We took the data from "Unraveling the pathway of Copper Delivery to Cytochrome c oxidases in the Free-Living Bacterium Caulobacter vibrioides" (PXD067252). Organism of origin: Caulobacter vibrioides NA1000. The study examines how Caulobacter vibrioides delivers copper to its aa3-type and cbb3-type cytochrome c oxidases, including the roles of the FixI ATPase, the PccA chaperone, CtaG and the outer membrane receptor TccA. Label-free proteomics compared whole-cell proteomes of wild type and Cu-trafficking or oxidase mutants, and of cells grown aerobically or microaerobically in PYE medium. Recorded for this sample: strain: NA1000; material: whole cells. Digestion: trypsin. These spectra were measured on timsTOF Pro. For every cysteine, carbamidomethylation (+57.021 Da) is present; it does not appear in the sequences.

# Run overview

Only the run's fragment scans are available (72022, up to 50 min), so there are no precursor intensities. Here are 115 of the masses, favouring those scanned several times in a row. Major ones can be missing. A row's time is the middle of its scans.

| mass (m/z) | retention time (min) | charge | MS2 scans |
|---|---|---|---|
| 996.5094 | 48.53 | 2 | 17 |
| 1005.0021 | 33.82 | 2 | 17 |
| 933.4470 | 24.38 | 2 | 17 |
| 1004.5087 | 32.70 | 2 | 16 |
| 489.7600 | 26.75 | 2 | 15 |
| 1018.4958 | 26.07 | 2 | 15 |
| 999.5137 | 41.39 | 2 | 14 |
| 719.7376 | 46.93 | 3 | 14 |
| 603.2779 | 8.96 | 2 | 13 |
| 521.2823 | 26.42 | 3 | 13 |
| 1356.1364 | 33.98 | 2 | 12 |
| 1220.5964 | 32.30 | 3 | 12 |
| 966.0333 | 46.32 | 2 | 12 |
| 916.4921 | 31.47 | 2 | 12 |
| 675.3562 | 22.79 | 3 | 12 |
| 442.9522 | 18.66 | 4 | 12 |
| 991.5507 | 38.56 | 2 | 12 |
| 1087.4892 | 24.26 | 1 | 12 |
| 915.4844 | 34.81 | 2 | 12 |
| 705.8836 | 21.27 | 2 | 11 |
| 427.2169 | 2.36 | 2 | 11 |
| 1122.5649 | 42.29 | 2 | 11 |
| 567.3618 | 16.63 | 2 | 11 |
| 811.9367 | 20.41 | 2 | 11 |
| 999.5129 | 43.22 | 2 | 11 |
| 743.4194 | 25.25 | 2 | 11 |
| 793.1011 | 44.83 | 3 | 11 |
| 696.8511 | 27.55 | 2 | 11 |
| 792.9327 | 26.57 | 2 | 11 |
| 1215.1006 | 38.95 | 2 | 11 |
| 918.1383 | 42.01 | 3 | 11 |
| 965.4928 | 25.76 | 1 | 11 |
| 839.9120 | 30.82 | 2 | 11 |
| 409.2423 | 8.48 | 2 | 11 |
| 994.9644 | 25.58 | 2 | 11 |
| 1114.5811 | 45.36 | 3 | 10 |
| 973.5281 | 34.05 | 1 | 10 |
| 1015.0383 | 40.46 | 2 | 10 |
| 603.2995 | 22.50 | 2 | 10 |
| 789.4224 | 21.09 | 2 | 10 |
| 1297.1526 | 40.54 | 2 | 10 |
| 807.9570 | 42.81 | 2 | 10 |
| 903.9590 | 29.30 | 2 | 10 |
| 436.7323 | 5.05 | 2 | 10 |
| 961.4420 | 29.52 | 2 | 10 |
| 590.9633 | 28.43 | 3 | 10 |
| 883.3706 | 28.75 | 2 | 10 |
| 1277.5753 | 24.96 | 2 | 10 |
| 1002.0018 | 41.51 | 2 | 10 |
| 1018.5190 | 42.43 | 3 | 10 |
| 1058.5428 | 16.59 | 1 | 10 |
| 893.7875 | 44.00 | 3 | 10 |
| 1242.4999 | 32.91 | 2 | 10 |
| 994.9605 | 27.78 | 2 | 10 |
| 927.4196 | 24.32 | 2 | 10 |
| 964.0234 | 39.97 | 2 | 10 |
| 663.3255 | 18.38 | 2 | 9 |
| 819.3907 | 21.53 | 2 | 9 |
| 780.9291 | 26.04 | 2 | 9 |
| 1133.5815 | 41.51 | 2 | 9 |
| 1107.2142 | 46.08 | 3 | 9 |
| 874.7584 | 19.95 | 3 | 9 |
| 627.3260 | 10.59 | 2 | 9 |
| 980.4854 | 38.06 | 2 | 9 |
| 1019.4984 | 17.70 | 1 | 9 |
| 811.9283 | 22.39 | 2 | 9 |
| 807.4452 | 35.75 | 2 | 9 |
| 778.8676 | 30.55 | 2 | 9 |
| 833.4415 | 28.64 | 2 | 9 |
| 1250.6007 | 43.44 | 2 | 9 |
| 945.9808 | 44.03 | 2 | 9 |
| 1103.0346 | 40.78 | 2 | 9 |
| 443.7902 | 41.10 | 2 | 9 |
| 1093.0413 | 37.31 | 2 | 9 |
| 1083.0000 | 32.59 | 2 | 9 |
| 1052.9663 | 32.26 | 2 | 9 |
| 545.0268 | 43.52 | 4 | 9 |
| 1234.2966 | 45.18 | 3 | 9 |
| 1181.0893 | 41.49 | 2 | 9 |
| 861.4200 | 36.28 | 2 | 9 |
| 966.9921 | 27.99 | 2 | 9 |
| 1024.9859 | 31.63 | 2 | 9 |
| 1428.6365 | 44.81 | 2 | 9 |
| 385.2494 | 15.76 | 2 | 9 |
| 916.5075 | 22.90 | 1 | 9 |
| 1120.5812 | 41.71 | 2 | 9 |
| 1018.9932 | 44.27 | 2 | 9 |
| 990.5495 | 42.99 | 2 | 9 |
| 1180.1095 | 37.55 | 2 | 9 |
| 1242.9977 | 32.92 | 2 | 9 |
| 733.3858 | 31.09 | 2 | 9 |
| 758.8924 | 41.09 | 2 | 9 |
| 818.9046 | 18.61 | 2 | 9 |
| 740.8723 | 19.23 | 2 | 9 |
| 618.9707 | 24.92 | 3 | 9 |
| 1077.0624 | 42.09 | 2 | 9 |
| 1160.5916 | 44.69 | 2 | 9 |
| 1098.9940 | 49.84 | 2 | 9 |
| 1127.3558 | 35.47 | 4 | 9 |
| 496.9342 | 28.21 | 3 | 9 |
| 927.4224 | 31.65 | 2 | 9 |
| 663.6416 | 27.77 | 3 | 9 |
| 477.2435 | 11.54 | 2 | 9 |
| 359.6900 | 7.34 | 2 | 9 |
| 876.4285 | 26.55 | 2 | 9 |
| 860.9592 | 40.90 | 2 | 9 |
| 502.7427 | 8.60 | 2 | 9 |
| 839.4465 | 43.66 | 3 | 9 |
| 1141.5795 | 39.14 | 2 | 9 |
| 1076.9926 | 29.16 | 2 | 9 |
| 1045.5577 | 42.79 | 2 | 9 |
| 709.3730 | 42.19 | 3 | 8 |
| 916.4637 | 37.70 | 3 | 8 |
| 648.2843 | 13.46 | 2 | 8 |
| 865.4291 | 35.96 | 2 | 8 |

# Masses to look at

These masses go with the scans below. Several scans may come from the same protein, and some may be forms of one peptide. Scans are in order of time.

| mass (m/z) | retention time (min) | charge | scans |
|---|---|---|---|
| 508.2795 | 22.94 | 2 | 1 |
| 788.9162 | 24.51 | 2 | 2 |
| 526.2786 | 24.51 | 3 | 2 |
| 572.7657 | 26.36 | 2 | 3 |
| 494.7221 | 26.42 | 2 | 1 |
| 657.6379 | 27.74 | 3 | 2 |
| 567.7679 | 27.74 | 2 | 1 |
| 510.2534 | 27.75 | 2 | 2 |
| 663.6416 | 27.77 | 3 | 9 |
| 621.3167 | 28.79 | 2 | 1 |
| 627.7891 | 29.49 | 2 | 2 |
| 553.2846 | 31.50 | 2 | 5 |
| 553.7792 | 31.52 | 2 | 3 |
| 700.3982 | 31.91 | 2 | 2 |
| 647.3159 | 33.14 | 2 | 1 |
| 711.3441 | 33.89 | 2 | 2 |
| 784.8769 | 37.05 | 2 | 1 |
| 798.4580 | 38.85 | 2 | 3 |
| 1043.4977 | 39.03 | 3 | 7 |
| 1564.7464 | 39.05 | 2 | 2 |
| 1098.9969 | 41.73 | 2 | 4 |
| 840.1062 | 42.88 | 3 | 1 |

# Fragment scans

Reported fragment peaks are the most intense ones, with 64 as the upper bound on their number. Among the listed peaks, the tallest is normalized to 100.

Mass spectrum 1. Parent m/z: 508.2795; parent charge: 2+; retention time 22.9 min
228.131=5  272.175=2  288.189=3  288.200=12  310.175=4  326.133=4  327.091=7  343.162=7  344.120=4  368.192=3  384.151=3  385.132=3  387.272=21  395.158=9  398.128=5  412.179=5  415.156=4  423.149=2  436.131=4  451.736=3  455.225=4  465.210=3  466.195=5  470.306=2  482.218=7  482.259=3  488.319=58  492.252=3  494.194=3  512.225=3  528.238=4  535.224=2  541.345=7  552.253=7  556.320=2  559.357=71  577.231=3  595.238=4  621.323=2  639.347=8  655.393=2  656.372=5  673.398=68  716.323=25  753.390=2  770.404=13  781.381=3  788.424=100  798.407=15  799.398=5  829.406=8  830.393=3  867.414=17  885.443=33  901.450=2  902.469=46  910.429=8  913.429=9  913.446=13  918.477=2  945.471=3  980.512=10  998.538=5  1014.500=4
Explained peaks: 228.131 -> b2, 288.200 -> y2, 326.133 -> b3-NH3, 343.162 -> b3, 344.120 -> int NDN, 387.272 -> y3, 415.156 -> int NDNA, 451.736 -> y8++, 470.306 -> y4-H2O, 488.319 -> y4, 528.238 -> b5, 541.345 -> y5-H2O, 559.357 -> y5, 655.393 -> y6-H2O, 656.372 -> y6-NH3, 673.398 -> y6, 770.404 -> y7-H2O, 788.424 -> y7, 885.443 -> y8-NH3, 902.469 -> y8
First choice: LNDNATVLR (prob. 99%)
Source protein: Vitamin B12 receptor (CCNA_01826, A0A0H3C7I0)

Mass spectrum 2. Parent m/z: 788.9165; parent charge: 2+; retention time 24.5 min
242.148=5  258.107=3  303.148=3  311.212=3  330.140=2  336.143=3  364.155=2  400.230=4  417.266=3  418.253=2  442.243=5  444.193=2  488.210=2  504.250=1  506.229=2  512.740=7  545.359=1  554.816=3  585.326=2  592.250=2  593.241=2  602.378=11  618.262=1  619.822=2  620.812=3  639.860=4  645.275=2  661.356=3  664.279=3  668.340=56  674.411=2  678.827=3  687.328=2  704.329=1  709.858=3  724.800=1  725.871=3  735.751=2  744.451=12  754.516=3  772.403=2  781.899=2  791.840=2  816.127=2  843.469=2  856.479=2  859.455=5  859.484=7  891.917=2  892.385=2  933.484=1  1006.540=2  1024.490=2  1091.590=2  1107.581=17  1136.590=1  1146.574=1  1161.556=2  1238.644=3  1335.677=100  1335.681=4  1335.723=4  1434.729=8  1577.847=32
Explained peaks: 242.148 -> b3, 258.107 -> int DAA, 400.230 -> y3-NH3, 545.359 -> y4, 602.378 -> y5, 619.822 -> y11++, 668.340 -> y12++, 744.451 -> y7, 859.484 -> y8, 1006.540 -> y9, 1107.581 -> y10, 1238.644 -> y11, 1335.681 -> y12, 1434.729 -> y13
First choice: AAVPMTFDAAGKNKR (prob. 99%)
Source protein: Vitamin B12 receptor (CCNA_01826, A0A0H3C7I0)

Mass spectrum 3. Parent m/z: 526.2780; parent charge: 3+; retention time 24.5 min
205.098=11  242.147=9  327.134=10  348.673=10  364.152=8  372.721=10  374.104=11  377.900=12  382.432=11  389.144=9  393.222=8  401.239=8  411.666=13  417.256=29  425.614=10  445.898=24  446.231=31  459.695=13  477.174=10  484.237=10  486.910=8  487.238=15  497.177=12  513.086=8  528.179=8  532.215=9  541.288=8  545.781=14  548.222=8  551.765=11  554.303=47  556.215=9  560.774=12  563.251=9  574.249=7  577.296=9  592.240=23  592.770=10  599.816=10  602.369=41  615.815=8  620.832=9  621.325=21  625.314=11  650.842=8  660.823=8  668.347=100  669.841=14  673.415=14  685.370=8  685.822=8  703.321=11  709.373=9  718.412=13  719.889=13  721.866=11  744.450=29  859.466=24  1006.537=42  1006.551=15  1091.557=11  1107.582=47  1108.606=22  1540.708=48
The same neutral mass as scan 2, in a different charge state and at about the same time. Shared peaks include that scan's b3, y5, y7, y8, y9, y10 and y12++.
Explained peaks: 242.147 -> b3, 372.721 -> y7++, 417.256 -> y3, 445.898 -> y12+++, 446.231 -> y12+++ 13C, 545.781 -> y10-NH3++, 554.303 -> y10++, 592.240 -> int PMTFD, 602.369 -> y5, 668.347 -> y12++, 673.415 -> y6, 709.373 -> y13-NH3++, 744.450 -> y7, 859.466 -> y8, 1006.537 -> y9, 1107.582 -> y10
First choice: AAVPMTFDAAGKNKR (prob. 99%)
Source protein: Vitamin B12 receptor (CCNA_01826, A0A0H3C7I0)

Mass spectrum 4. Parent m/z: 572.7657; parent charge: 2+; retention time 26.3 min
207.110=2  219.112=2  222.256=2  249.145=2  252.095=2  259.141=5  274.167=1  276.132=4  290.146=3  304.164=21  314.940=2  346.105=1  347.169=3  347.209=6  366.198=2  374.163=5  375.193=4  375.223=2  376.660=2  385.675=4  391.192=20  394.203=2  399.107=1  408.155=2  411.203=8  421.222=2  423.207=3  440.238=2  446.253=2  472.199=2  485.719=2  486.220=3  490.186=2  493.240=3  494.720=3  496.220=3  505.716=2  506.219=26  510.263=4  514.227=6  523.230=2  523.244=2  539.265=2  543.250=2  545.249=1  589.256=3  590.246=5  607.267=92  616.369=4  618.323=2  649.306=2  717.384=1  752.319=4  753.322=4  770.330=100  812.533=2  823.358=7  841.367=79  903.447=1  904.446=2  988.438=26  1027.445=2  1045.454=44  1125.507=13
Explained peaks: 219.112 -> int FA, 276.132 -> int GFA, 290.146 -> y2, 304.164 -> b3, 374.163 -> y3-NH3, 376.660 -> y6-H2O++, 391.192 -> y3, 485.719 -> y8-H2O++, 486.220 -> y8-H2O++ 13C, 494.720 -> y8++, 506.219 -> y4, 514.227 -> y9-H2O++, 523.230 -> y9++, 589.256 -> y5-H2O, 590.246 -> y5-NH3, 607.267 -> y5, 752.319 -> y6-H2O, 770.330 -> y6, 823.358 -> y7-H2O, 841.367 -> y7, 988.438 -> y8, 1027.445 -> y9-H2O, 1045.454 -> y9
First choice: VGFAYTDTDR (prob. 99%)
Source protein: Vitamin B12 receptor (CCNA_01826, A0A0H3C7I0)

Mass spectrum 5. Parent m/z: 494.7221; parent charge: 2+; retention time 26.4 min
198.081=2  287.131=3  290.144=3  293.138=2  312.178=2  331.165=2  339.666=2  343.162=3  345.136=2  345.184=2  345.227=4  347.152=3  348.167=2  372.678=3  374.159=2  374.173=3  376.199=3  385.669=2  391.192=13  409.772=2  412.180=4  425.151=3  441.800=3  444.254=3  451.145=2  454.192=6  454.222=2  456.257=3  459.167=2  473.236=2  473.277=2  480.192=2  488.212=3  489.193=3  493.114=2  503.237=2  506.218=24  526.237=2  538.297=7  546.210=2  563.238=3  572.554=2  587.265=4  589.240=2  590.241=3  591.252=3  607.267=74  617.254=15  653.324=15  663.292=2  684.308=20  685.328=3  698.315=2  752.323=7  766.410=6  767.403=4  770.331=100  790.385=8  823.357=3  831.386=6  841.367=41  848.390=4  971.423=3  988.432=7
Against scan 4, the neutral mass is about 156.09 Da lighter. Recurring here: that scan's y2, y3, y4, y5, y6 and y7.
Explained peaks: 290.144 -> y2, 385.669 -> y6++, 391.192 -> y3, 412.180 -> y7-H2O++, 488.212 -> y4-H2O, 489.193 -> y4-NH3, 506.218 -> y4, 590.241 -> y5-NH3, 607.267 -> y5, 752.323 -> y6-H2O, 770.331 -> y6, 823.357 -> y7-H2O, 841.367 -> y7, 988.432 -> precursor
First choice: FAYTDTDR (prob. 99%)
Source protein: Vitamin B12 receptor (CCNA_01826, A0A0H3C7I0)

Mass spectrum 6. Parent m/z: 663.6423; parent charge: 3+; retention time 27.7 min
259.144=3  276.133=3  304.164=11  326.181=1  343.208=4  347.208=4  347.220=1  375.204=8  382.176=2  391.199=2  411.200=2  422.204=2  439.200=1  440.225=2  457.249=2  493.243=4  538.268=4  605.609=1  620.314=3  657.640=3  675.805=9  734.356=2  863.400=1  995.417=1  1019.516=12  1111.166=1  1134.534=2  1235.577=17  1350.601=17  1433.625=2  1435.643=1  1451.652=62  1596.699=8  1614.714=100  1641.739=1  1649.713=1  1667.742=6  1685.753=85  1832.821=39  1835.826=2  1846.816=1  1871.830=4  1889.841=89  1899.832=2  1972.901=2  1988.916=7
Relative to scan 4, this peptide measures about 844.39 Da heavier. Recurring here: that scan's b3. Shifted by that mass: scan 4's y2 to 1134.534 (y9 here), y3 to 1235.577 (y10 here), y4 to 1350.601 (y11 here), y5 to 1451.652 (y12 here), y6 to 1614.714 (y13 here).
Explained peaks: 276.133 -> int GFA, 304.164 -> b3, 326.181 -> y3-NH3, 343.208 -> y3, 347.208 -> a4, 375.204 -> b4, 382.176 -> int FAY, 439.200 -> int GFAY, 440.225 -> y4-NH3, 457.249 -> y4, 538.268 -> b5, 620.314 -> y5, 657.640 -> precursor-H2O+++, 675.805 -> y11++, 734.356 -> y6, 863.400 -> y7, 1134.534 -> y9, 1235.577 -> y10, 1350.601 -> y11, 1451.652 -> y12, 1596.699 -> y13-H2O, 1614.714 -> y13, 1667.742 -> y14-H2O, 1685.753 -> y14, 1832.821 -> y15, 1871.830 -> y16-H2O, 1889.841 -> y16, 1988.916 -> precursor
First choice: VGFAYTDTDRENYNPAR (prob. 99%)
Source protein: Vitamin B12 receptor (CCNA_01826, A0A0H3C7I0)

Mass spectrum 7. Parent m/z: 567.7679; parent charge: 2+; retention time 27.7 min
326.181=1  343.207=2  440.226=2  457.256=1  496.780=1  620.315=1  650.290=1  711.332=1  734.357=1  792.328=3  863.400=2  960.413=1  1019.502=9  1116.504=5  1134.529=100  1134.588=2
Against scan 6, this peptide measures about 854.38 Da lighter. Recurring here: that scan's y3, y4, y5, y6 and y7.
Explained peaks: 326.181 -> y3-NH3, 343.207 -> y3, 440.226 -> y4-NH3, 457.256 -> y4, 620.315 -> y5, 734.357 -> y6, 792.328 -> b6, 863.400 -> y7, 960.413 -> b8, 1019.502 -> y8, 1134.529 -> precursor
First choice: DRENYNPAR (prob. 99%)
Source protein: Vitamin B12 receptor (CCNA_01826, A0A0H3C7I0)

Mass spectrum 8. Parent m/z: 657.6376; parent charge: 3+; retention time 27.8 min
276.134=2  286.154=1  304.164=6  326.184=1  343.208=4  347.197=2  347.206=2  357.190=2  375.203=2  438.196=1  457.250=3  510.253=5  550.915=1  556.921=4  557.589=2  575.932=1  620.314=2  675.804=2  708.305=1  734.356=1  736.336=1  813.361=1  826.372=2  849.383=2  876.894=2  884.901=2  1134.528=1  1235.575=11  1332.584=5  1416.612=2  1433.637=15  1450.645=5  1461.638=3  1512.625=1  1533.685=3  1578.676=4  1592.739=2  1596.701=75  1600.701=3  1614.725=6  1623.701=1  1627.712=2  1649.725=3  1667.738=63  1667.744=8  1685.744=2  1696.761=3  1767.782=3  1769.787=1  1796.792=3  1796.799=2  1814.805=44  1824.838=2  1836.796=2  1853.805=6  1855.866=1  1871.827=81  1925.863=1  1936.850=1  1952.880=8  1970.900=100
Compared with scan 6, the neutral mass is about 18.01 Da lighter. The peaks in common include that scan's b4, y3, y4, y5, y6, y9, y10 and y11++. Shifted by that mass: that scan's y12 to 1433.637, y13 to 1596.701, y14 to 1667.738, y15 to 1814.805, y16 to 1871.827.
Explained peaks: 276.134 -> int GFA, 286.154 -> b3-H2O, 304.164 -> b3, 326.184 -> y3-NH3, 343.208 -> y3, 347.206 -> a4, 357.190 -> b4-H2O, 375.203 -> b4, 457.250 -> y4, 510.253 -> y8++, 620.314 -> y5, 675.804 -> y11++, 734.356 -> y6, 736.336 -> b7, 1134.528 -> y9, 1235.575 -> y10, 1332.584 -> y11-H2O, 1416.612 -> y12-NH3, 1433.637 -> y12, 1578.676 -> y13-H2O, 1596.701 -> y13, 1649.725 -> y14-H2O, 1667.738 -> y14, 1796.792 -> b16, 1796.799 -> y15-H2O, 1814.805 -> y15, 1853.805 -> y16-H2O, 1871.827 -> y16, 1970.900 -> precursor
First choice: VGFAYT[Dehydrated]DTDRENYNPAR (prob. 80%); else VGFAYTD[Dehydrated]TDRENYNPAR (prob. 5%)
The fragments leave the site open.
Source protein: Vitamin B12 receptor (CCNA_01826, A0A0H3C7I0)

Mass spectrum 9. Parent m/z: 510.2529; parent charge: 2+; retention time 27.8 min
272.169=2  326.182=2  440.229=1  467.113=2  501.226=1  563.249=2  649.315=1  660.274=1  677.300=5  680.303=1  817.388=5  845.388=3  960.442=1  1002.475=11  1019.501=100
Explained peaks: 326.182 -> y3-NH3, 440.229 -> y4-NH3, 563.249 -> b4, 660.274 -> b5-NH3, 677.300 -> b5, 845.388 -> b7, 1019.501 -> precursor
First choice: RENYNPAR (prob. 90%)
Source protein: Vitamin B12 receptor (CCNA_01826, A0A0H3C7I0)

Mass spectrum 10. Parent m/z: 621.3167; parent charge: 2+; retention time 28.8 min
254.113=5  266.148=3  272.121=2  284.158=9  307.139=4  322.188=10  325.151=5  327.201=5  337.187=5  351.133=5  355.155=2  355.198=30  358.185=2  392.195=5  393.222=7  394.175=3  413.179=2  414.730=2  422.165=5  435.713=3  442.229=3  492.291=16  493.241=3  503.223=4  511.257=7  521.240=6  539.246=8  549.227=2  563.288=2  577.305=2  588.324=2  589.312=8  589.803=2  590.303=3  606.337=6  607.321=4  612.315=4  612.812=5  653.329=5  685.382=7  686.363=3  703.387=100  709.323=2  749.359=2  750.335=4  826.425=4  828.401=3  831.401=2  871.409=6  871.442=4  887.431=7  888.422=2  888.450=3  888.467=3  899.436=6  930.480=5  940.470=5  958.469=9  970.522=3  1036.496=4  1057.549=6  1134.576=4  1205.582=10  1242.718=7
Explained peaks: 254.113 -> b3-H2O, 266.148 -> int PSV-H2O, 272.121 -> b3, 284.158 -> int PSV, 322.188 -> y2, 355.198 -> int PSVA, 392.195 -> y7-NH3++, 393.222 -> y3, 442.229 -> b5, 492.291 -> y4, 521.240 -> b6-H2O, 539.246 -> b6, 589.312 -> y5-NH3, 606.337 -> y5, 612.315 -> precursor-H2O++, 612.812 -> precursor-NH3++, 686.363 -> y6-NH3, 703.387 -> y6, 750.335 -> b8, 831.401 -> b9-H2O, 871.442 -> y8, 970.522 -> y9, 1057.549 -> y10
First choice: SPSVAN[Ammonia-loss]PNVAFR (prob. 70%); else another sequence or form (prob. 30%)
Source protein: Vitamin B12 receptor (CCNA_01826, A0A0H3C7I0), if the peptide is right

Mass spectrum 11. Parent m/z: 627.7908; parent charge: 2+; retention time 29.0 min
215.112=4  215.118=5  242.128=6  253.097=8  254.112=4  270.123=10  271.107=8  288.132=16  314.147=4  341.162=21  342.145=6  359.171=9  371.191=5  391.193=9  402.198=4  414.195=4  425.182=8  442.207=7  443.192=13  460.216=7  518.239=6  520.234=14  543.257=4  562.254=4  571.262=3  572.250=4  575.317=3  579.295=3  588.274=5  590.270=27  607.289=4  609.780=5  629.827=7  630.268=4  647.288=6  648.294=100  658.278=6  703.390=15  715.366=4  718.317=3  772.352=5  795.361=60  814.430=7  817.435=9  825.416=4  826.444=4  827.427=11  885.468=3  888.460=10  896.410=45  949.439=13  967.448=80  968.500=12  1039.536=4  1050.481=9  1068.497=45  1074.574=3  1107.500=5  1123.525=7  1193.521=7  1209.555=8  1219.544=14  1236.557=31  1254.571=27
Explained peaks: 270.123 -> b2-H2O, 288.132 -> b2, 341.162 -> b3-H2O, 359.171 -> b3, 391.193 -> y3, 442.207 -> b4-H2O, 460.216 -> b4, 520.234 -> y4, 579.295 -> a5, 607.289 -> b5, 648.294 -> y6, 795.361 -> y7, 896.410 -> y8, 949.439 -> y9-H2O, 967.448 -> y9, 1050.481 -> y10-H2O, 1068.497 -> y10, 1254.571 -> precursor
First choice: WTATFGAESER (prob. 99%)
Source protein: Vitamin B12 receptor (CCNA_01826, A0A0H3C7I0)

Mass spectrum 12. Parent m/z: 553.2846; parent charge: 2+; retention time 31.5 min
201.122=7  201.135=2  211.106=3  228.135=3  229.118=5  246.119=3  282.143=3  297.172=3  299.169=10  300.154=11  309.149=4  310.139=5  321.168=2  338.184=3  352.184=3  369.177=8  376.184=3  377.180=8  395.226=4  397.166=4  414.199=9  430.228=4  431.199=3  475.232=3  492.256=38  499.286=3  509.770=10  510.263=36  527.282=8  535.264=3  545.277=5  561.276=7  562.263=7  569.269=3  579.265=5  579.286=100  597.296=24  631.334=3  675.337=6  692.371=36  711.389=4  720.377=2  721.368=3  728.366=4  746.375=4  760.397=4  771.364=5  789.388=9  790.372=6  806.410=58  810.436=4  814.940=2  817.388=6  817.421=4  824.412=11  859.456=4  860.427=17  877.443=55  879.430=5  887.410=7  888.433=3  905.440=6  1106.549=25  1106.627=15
Explained peaks: 201.122 -> a2, 211.106 -> b2-H2O, 228.135 -> int NL, 229.118 -> b2, 282.143 -> b3-H2O, 299.169 -> int LAN, 300.154 -> b3, 338.184 -> y2, 397.166 -> b4-NH3, 414.199 -> b4, 430.228 -> y8-H2O++, 475.232 -> y4-NH3, 492.256 -> y4, 499.286 -> a5, 510.263 -> b5-NH3, 527.282 -> b5, 561.276 -> y5-H2O, 562.263 -> y5-NH3, 579.286 -> y5, 597.296 -> b6-NH3, 675.337 -> y6-NH3, 692.371 -> y6, 789.388 -> y7-NH3, 806.410 -> y7, 859.456 -> y8-H2O, 860.427 -> y8-NH3, 877.443 -> y8
First choice: DLANLSAT[Dehydrated]YR (prob. 80%); else DLANLS[Dehydrated]ATYR (prob. 5%)
The fragments leave the site open.
Source protein: Vitamin B12 receptor (CCNA_01826, A0A0H3C7I0)

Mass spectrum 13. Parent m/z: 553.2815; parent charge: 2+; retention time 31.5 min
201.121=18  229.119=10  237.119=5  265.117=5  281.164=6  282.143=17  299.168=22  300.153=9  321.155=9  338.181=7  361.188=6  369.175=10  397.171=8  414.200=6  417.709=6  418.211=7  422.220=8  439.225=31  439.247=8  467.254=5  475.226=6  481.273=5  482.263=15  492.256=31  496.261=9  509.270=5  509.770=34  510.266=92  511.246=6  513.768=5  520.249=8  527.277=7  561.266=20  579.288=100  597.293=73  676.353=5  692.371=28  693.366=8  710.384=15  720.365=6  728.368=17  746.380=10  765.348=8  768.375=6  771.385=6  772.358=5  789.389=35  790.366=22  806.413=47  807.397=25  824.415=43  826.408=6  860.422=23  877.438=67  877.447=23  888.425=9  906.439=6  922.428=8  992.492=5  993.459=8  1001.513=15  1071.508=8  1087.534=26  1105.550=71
Explained peaks: 201.121 -> a2, 229.119 -> b2, 265.117 -> int TY, 282.143 -> b3-H2O, 299.168 -> int LAN, 300.153 -> b3, 321.155 -> y2-NH3, 338.181 -> y2, 397.171 -> b4-NH3, 414.200 -> b4, 439.225 -> y3, 492.256 -> y4-H2O, 509.270 -> b5-H2O, 510.266 -> y4, 527.277 -> b5, 579.288 -> y5, 692.371 -> y6, 768.375 -> b8, 789.389 -> y7-NH3, 806.413 -> y7, 860.422 -> y8-NH3, 877.447 -> y8
First choice: DLANLS[Dehydrated]ATYR (prob. 75%); else DLANLSAT[Dehydrated]YR (prob. 10%)
The fragments leave the site open.
Source protein: Vitamin B12 receptor (CCNA_01826, A0A0H3C7I0)

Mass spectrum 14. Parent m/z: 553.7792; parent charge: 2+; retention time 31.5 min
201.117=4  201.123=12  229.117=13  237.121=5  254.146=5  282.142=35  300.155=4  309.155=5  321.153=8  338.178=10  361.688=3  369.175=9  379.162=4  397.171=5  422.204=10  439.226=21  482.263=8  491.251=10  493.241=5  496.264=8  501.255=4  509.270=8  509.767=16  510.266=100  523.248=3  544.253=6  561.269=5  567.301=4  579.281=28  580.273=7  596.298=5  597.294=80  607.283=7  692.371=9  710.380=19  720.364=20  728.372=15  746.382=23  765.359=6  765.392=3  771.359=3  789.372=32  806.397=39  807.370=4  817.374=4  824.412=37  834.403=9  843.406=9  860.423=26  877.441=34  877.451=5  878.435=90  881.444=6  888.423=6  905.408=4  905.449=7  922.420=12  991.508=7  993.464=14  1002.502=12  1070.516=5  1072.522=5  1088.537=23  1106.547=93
Explained peaks: 201.123 -> a2, 229.117 -> b2, 282.142 -> b3-H2O, 300.155 -> b3, 321.153 -> y2-NH3, 338.178 -> y2, 369.175 -> a4, 379.162 -> b4-H2O, 397.171 -> b4, 422.204 -> y3-NH3, 439.226 -> y3, 493.241 -> y4-NH3, 496.264 -> y9++, 510.266 -> y4, 579.281 -> b6-H2O, 580.273 -> y5-NH3, 692.371 -> y6-H2O, 710.380 -> y6, 860.423 -> y8-H2O, 878.435 -> y8, 991.508 -> y9, 1106.547 -> precursor
First choice: DLAN[Ammonia-loss]LSATYR (prob. 70%); else another sequence or form (prob. 30%)
Source protein: Vitamin B12 receptor (CCNA_01826, A0A0H3C7I0), if the peptide is right

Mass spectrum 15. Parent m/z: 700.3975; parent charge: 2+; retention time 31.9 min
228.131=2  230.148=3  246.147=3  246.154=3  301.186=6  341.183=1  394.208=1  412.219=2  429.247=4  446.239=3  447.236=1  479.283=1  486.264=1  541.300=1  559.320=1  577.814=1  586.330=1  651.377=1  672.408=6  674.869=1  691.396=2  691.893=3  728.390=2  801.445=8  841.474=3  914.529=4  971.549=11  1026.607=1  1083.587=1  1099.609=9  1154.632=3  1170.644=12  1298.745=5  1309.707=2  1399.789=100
Explained peaks: 230.148 -> b2, 246.154 -> y2, 301.186 -> b3, 412.219 -> b4-NH3, 429.247 -> b4, 446.239 -> y4, 486.264 -> b5, 541.300 -> y5-H2O, 559.320 -> y5, 577.814 -> b11++, 672.408 -> y6, 691.396 -> precursor-H2O++, 691.893 -> precursor-NH3++, 728.390 -> b7, 801.445 -> y7, 841.474 -> b8, 914.529 -> y8, 971.549 -> y9, 1099.609 -> y10, 1154.632 -> b11, 1170.644 -> y11, 1298.745 -> y12, 1399.789 -> precursor
First choice: TKAQGLELIAEAR (prob. 99%)
Source protein: Vitamin B12 receptor (CCNA_01826, A0A0H3C7I0)

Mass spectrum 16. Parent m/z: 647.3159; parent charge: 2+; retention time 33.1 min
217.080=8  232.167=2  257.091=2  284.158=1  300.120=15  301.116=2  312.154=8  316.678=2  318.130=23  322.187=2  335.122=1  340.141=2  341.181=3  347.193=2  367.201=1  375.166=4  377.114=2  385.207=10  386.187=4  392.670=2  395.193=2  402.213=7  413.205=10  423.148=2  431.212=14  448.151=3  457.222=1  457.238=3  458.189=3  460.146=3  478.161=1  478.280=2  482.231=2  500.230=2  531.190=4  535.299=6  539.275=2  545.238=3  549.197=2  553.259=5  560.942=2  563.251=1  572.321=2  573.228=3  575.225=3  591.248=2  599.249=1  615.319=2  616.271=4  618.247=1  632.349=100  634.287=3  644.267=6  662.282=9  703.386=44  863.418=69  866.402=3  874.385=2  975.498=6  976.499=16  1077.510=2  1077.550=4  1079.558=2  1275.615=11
Explained peaks: 217.080 -> b2, 300.120 -> b3-H2O, 316.678 -> y6++, 318.130 -> b3, 322.187 -> y2, 375.166 -> int TIC, 413.205 -> b4-H2O, 431.212 -> b4, 478.280 -> y4, 535.299 -> y5, 539.275 -> y10++, 563.251 -> a5, 573.228 -> b5-H2O, 591.248 -> b5, 615.319 -> y6-NH3, 632.349 -> y6, 634.287 -> a6, 644.267 -> b6-H2O, 662.282 -> b6, 703.386 -> y7, 863.418 -> y8, 976.499 -> y9, 1077.550 -> y10
First choice: TDTICAPGGVFR (prob. 99%)
Source protein: Vitamin B12 receptor (CCNA_01826, A0A0H3C7I0)

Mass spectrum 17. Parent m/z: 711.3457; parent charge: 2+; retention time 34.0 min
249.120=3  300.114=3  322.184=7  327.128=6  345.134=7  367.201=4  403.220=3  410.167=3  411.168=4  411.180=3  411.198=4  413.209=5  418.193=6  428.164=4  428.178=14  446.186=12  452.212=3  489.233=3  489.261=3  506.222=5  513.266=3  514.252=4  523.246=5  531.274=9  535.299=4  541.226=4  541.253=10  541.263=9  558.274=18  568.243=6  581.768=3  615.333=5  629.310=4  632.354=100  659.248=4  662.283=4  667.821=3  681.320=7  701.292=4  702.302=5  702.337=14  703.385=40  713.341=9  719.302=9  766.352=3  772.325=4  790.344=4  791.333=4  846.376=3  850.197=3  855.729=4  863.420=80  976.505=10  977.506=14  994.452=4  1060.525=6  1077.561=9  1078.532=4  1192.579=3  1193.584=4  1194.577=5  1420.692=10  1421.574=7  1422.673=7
Compared with scan 16, the neutral mass is about 128.06 Da heavier. The peaks in common include scan 16's y2, y5, y6, y7, y8, y9 and y10. Moved by the same mass: scan 16's b2 to 345.134 (b4 here), b3 to 446.186 (b5 here), b5 to 719.302 (b7 here), b6 to 790.344 (b8 here).
Explained peaks: 322.184 -> y2, 327.128 -> b4-H2O, 345.134 -> b4, 418.193 -> a5, 428.178 -> b5-H2O, 446.186 -> b5, 535.299 -> y5, 541.263 -> b6-H2O, 615.333 -> y6-NH3, 632.354 -> y6, 701.292 -> b7-H2O, 702.337 -> precursor-H2O++, 703.385 -> y7, 719.302 -> b7, 772.325 -> b8-H2O, 790.344 -> b8, 846.376 -> y8-NH3, 863.420 -> y8, 976.505 -> y9, 1060.525 -> y10-NH3, 1077.561 -> y10, 1192.579 -> y11, 1193.584 -> y11 13C, 1194.577 -> y11 13C2
First choice: GATDTICAPGGVFR (prob. 99%)
Source protein: Vitamin B12 receptor (CCNA_01826, A0A0H3C7I0)

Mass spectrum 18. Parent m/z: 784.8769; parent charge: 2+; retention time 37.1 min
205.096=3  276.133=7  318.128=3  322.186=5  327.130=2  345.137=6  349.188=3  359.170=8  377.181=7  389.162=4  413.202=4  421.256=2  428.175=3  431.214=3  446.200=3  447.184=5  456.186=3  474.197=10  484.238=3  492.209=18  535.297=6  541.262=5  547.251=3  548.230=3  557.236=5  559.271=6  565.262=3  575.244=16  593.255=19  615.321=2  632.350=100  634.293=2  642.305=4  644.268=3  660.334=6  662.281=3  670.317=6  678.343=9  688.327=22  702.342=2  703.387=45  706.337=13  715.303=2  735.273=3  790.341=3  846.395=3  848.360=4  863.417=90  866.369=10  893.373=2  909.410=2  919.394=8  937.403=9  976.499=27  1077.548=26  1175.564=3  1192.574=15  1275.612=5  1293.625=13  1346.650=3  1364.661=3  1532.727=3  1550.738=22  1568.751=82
Compared with scan 17, this peptide measures about 147.06 Da heavier. The peaks in common include scan 17's y2, y5, y6, y7, y8, y9, y10 and y11. Moved by the same mass: scan 17's b4 to 492.209 (b5 here), b5 to 593.255 (b6 here), b7 to 866.369 (b8 here), b8 to 937.403 (b9 here).
Explained peaks: 205.096 -> b2, 276.133 -> b3, 318.128 -> int TDT, 322.186 -> y2, 345.137 -> int GATD, 349.188 -> a4, 359.170 -> b4-H2O, 377.181 -> b4, 389.162 -> int ATDT, 421.256 -> y3, 431.214 -> int TDTI, 474.197 -> b5-H2O, 492.209 -> b5, 535.297 -> y5, 565.262 -> a6, 575.244 -> b6-H2O, 593.255 -> b6, 615.321 -> y6-NH3, 632.350 -> y6, 678.343 -> a7, 688.327 -> b7-H2O, 702.342 -> y14-H2O++, 703.387 -> y7, 706.337 -> b7, 846.395 -> y8-NH3, 848.360 -> b8-H2O, 863.417 -> y8, 866.369 -> b8, 909.410 -> a9, 919.394 -> b9-H2O, 937.403 -> b9, 976.499 -> y9, 1077.548 -> y10, 1192.574 -> y11, 1275.612 -> y12-H2O, 1293.625 -> y12, 1346.650 -> y13-H2O, 1364.661 -> y13, 1568.751 -> precursor
First choice: FGATDTICAPGGVFR (prob. 99%)
Source protein: Vitamin B12 receptor (CCNA_01826, A0A0H3C7I0)

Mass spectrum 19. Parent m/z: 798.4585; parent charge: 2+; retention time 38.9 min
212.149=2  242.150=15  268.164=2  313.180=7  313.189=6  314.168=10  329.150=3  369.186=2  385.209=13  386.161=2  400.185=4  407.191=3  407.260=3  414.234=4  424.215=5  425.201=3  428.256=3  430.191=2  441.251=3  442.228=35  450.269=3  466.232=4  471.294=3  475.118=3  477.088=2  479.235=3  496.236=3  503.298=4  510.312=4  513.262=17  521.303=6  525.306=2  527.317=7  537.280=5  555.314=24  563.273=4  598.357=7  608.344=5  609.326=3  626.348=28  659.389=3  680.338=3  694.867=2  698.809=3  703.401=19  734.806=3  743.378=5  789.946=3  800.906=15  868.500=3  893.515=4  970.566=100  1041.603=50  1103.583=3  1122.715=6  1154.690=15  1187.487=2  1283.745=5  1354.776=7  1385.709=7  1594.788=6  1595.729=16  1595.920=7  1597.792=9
Explained peaks: 242.150 -> b2, 268.164 -> int PGL, 313.189 -> b3, 314.168 -> int AEI, 385.209 -> int AEIA, 414.234 -> a4, 424.215 -> b4-H2O, 425.201 -> b4-NH3, 428.256 -> y9-H2O++, 442.228 -> b4, 503.298 -> y5, 521.303 -> y11++, 527.317 -> a5, 555.314 -> b5, 598.357 -> a6, 608.344 -> b6-H2O, 609.326 -> b6-NH3, 626.348 -> b6, 703.401 -> y7, 789.946 -> precursor-NH3++, 893.515 -> b9, 970.566 -> y10, 1041.603 -> y11, 1154.690 -> y12, 1283.745 -> y13, 1354.776 -> y14, 1595.920 -> precursor
First choice: LQAEIAPGLTVTGGLR (prob. 90%)
Source protein: Vitamin B12 receptor (CCNA_01826, A0A0H3C7I0)

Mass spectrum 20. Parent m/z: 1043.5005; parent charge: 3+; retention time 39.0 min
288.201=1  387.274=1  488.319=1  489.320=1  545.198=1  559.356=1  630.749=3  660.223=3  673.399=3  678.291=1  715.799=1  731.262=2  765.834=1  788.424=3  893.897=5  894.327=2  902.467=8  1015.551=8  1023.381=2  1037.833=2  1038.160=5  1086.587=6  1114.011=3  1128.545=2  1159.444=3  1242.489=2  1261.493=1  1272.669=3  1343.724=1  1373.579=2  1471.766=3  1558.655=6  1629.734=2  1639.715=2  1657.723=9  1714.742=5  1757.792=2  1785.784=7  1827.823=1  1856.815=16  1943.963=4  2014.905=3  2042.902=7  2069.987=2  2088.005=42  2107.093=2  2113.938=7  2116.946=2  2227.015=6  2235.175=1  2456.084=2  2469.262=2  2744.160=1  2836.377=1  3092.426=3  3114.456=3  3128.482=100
Relative to scan 1, the neutral mass is about 2112.94 Da heavier. The peaks in common include that scan's y2, y3, y4, y5, y6, y7 and y8. Moved by the same mass: scan 1's b3 to 2456.084 (b23 here).
Explained peaks: 288.201 -> y2, 387.274 -> y3, 488.319 -> y4, 545.198 -> b4, 559.356 -> y5, 630.749 -> b11++, 660.223 -> b5, 673.399 -> y6, 678.291 -> b12-H2O++, 715.799 -> b13++, 731.262 -> b6, 788.424 -> y7, 894.327 -> b7, 902.467 -> y8, 1015.551 -> y9, 1086.587 -> y10, 1114.011 -> b21++, 1159.444 -> b10, 1242.489 -> b11-H2O, 1272.669 -> y11, 1373.579 -> b12, 1471.766 -> y14, 1558.655 -> b14, 1629.734 -> a15, 1639.715 -> b15-H2O, 1657.723 -> b15, 1714.742 -> b16, 1757.792 -> a17, 1785.784 -> b17, 1856.815 -> b18, 2014.905 -> a19, 2042.902 -> b19, 2107.093 -> y20, 2113.938 -> b20, 2227.015 -> b21, 2235.175 -> y22, 2456.084 -> b23, 2469.262 -> y24, 2836.377 -> y27, 3128.482 -> precursor
First choice: YEDHDAYGAHTLGQVGAAWALNDNATVLR (prob. 99%)
Source protein: Vitamin B12 receptor (CCNA_01826, A0A0H3C7I0)

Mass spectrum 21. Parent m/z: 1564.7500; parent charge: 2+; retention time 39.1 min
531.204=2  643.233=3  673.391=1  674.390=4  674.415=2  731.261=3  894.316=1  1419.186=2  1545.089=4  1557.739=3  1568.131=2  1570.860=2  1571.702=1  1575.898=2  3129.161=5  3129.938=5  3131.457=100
Same neutral mass as scan 20, in a different charge state and at about the same time. Shared peaks include scan 20's b6, b7 and y6.
Explained peaks: 673.391 -> y6, 731.261 -> b6, 894.316 -> b7, 1570.860 -> y15
First choice: YEDHDAYGAHTLGQVGAAWALNDNATVLR (prob. 60%); else another sequence or form (prob. 40%)
Source protein: Vitamin B12 receptor (CCNA_01826, A0A0H3C7I0), if the peptide is right

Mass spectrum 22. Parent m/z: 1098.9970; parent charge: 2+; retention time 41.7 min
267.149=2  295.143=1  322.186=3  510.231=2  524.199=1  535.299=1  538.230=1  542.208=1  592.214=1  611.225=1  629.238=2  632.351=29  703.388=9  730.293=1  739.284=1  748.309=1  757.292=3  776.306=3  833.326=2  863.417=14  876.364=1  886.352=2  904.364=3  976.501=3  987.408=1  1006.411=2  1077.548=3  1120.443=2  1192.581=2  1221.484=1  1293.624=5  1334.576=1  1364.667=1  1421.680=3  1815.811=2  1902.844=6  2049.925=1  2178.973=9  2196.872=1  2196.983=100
Compared with scan 18, the neutral mass is about 628.24 Da heavier. Shared peaks include that scan's y6, y7, y8, y9, y10, y11, y12 and y13. Shifted by that mass: that scan's b2 to 833.326 (b7 here), b3 to 904.364 (b8 here), b5 to 1120.443 (b10 here), b6 to 1221.484 (b11 here), b7 to 1334.576 (b12 here).
Explained peaks: 267.149 -> a2, 295.143 -> b2, 322.186 -> y2, 524.199 -> b4-H2O, 535.299 -> y5, 542.208 -> b4, 611.225 -> b5-H2O, 629.238 -> b5, 632.351 -> y6, 703.388 -> y7, 748.309 -> a6, 776.306 -> b6, 833.326 -> b7, 863.417 -> y8, 876.364 -> a8, 886.352 -> b8-H2O, 904.364 -> b8, 976.501 -> y9, 987.408 -> b9-H2O, 1077.548 -> y10, 1120.443 -> b10, 1192.581 -> y11, 1221.484 -> b11, 1293.624 -> y12, 1334.576 -> b12, 1364.667 -> y13, 1421.680 -> y14, 1815.811 -> y17, 1902.844 -> y18, 2049.925 -> y19, 2196.983 -> precursor
First choice: FFSCSFGATDTICAPGGVFR (prob. 99%)
Source protein: Vitamin B12 receptor (CCNA_01826, A0A0H3C7I0)

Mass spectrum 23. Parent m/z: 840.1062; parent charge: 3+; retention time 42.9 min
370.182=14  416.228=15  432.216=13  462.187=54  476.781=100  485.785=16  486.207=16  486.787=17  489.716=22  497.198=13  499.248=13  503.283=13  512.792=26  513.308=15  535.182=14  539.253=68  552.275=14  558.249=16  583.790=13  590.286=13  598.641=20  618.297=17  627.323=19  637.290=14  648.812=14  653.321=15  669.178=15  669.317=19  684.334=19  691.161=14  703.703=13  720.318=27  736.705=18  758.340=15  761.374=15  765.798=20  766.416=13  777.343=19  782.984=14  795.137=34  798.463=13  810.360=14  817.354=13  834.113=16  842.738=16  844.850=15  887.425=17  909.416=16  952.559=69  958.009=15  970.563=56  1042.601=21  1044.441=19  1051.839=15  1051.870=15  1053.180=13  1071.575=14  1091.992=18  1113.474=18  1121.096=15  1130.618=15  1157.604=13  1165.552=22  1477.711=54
Explained peaks: 462.187 -> b5, 476.781 -> y10-H2O++, 485.785 -> y10++, 512.792 -> y11-NH3++, 720.318 -> b7-H2O, 777.343 -> b8-H2O, 798.463 -> y16++, 834.113 -> precursor-H2O+++, 952.559 -> y10-H2O, 970.563 -> y10, 1121.096 -> y22-H2O++, 1477.711 -> b14
First choice: TSADSLYGQLQAEIAPGLTVTGGLR (prob. 60%); else another sequence or form (prob. 40%)
Source protein: Vitamin B12 receptor (CCNA_01826, A0A0H3C7I0), if the peptide is right

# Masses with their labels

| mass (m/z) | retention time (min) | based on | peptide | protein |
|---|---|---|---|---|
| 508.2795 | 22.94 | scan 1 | LNDNATVLR | Vitamin B12 receptor (A0A0H3C7I0) |
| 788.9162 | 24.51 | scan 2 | AAVPMTFDAAGKNKR | Vitamin B12 receptor (A0A0H3C7I0) |
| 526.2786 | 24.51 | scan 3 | AAVPMTFDAAGKNKR | Vitamin B12 receptor (A0A0H3C7I0) |
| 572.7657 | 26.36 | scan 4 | VGFAYTDTDR | Vitamin B12 receptor (A0A0H3C7I0) |
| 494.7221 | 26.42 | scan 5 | FAYTDTDR | Vitamin B12 receptor (A0A0H3C7I0) |
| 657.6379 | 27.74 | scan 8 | VGFAYT[Dehydrated]DTDRENYNPAR (site uncertain) | Vitamin B12 receptor (A0A0H3C7I0) |
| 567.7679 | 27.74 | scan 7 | DRENYNPAR | Vitamin B12 receptor (A0A0H3C7I0) |
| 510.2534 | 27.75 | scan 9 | RENYNPAR | Vitamin B12 receptor (A0A0H3C7I0) |
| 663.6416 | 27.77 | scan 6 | VGFAYTDTDRENYNPAR | Vitamin B12 receptor (A0A0H3C7I0) |
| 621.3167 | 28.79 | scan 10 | SPSVAN[Ammonia-loss]PNVAFR (uncertain) | Vitamin B12 receptor (A0A0H3C7I0), if the peptide is right |
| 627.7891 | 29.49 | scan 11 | WTATFGAESER | Vitamin B12 receptor (A0A0H3C7I0) |
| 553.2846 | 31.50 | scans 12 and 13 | DLANLSAT[Dehydrated]YR (site uncertain) | Vitamin B12 receptor (A0A0H3C7I0) |
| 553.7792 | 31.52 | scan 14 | DLAN[Ammonia-loss]LSATYR (uncertain) | Vitamin B12 receptor (A0A0H3C7I0), if the peptide is right |
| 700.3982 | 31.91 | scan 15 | TKAQGLELIAEAR | Vitamin B12 receptor (A0A0H3C7I0) |
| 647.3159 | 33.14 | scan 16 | TDTICAPGGVFR | Vitamin B12 receptor (A0A0H3C7I0) |
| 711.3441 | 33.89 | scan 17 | GATDTICAPGGVFR | Vitamin B12 receptor (A0A0H3C7I0) |
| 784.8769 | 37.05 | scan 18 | FGATDTICAPGGVFR | Vitamin B12 receptor (A0A0H3C7I0) |
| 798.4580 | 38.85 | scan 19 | LQAEIAPGLTVTGGLR | Vitamin B12 receptor (A0A0H3C7I0) |
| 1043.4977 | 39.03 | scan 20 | YEDHDAYGAHTLGQVGAAWALNDNATVLR | Vitamin B12 receptor (A0A0H3C7I0) |
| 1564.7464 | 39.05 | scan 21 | YEDHDAYGAHTLGQVGAAWALNDNATVLR (uncertain) | Vitamin B12 receptor (A0A0H3C7I0), if the peptide is right |
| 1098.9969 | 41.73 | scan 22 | FFSCSFGATDTICAPGGVFR | Vitamin B12 receptor (A0A0H3C7I0) |
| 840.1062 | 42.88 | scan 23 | TSADSLYGQLQAEIAPGLTVTGGLR (uncertain) | Vitamin B12 receptor (A0A0H3C7I0), if the peptide is right |

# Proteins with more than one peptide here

- Scans 1, 2, 3, 4, 5, 6, 7, 8, 9, 11, 12, 13, 15, 16, 17, 18, 19, 20 and 22: 16 peptides of Vitamin B12 receptor (CCNA_01826, A0A0H3C7I0). These scans cover residues 295-326, 339-349, 380-424, 486-505, 515-527 and 561-570 of its 650 residues. Scans 10, 14, 21 and 23 may belong here too.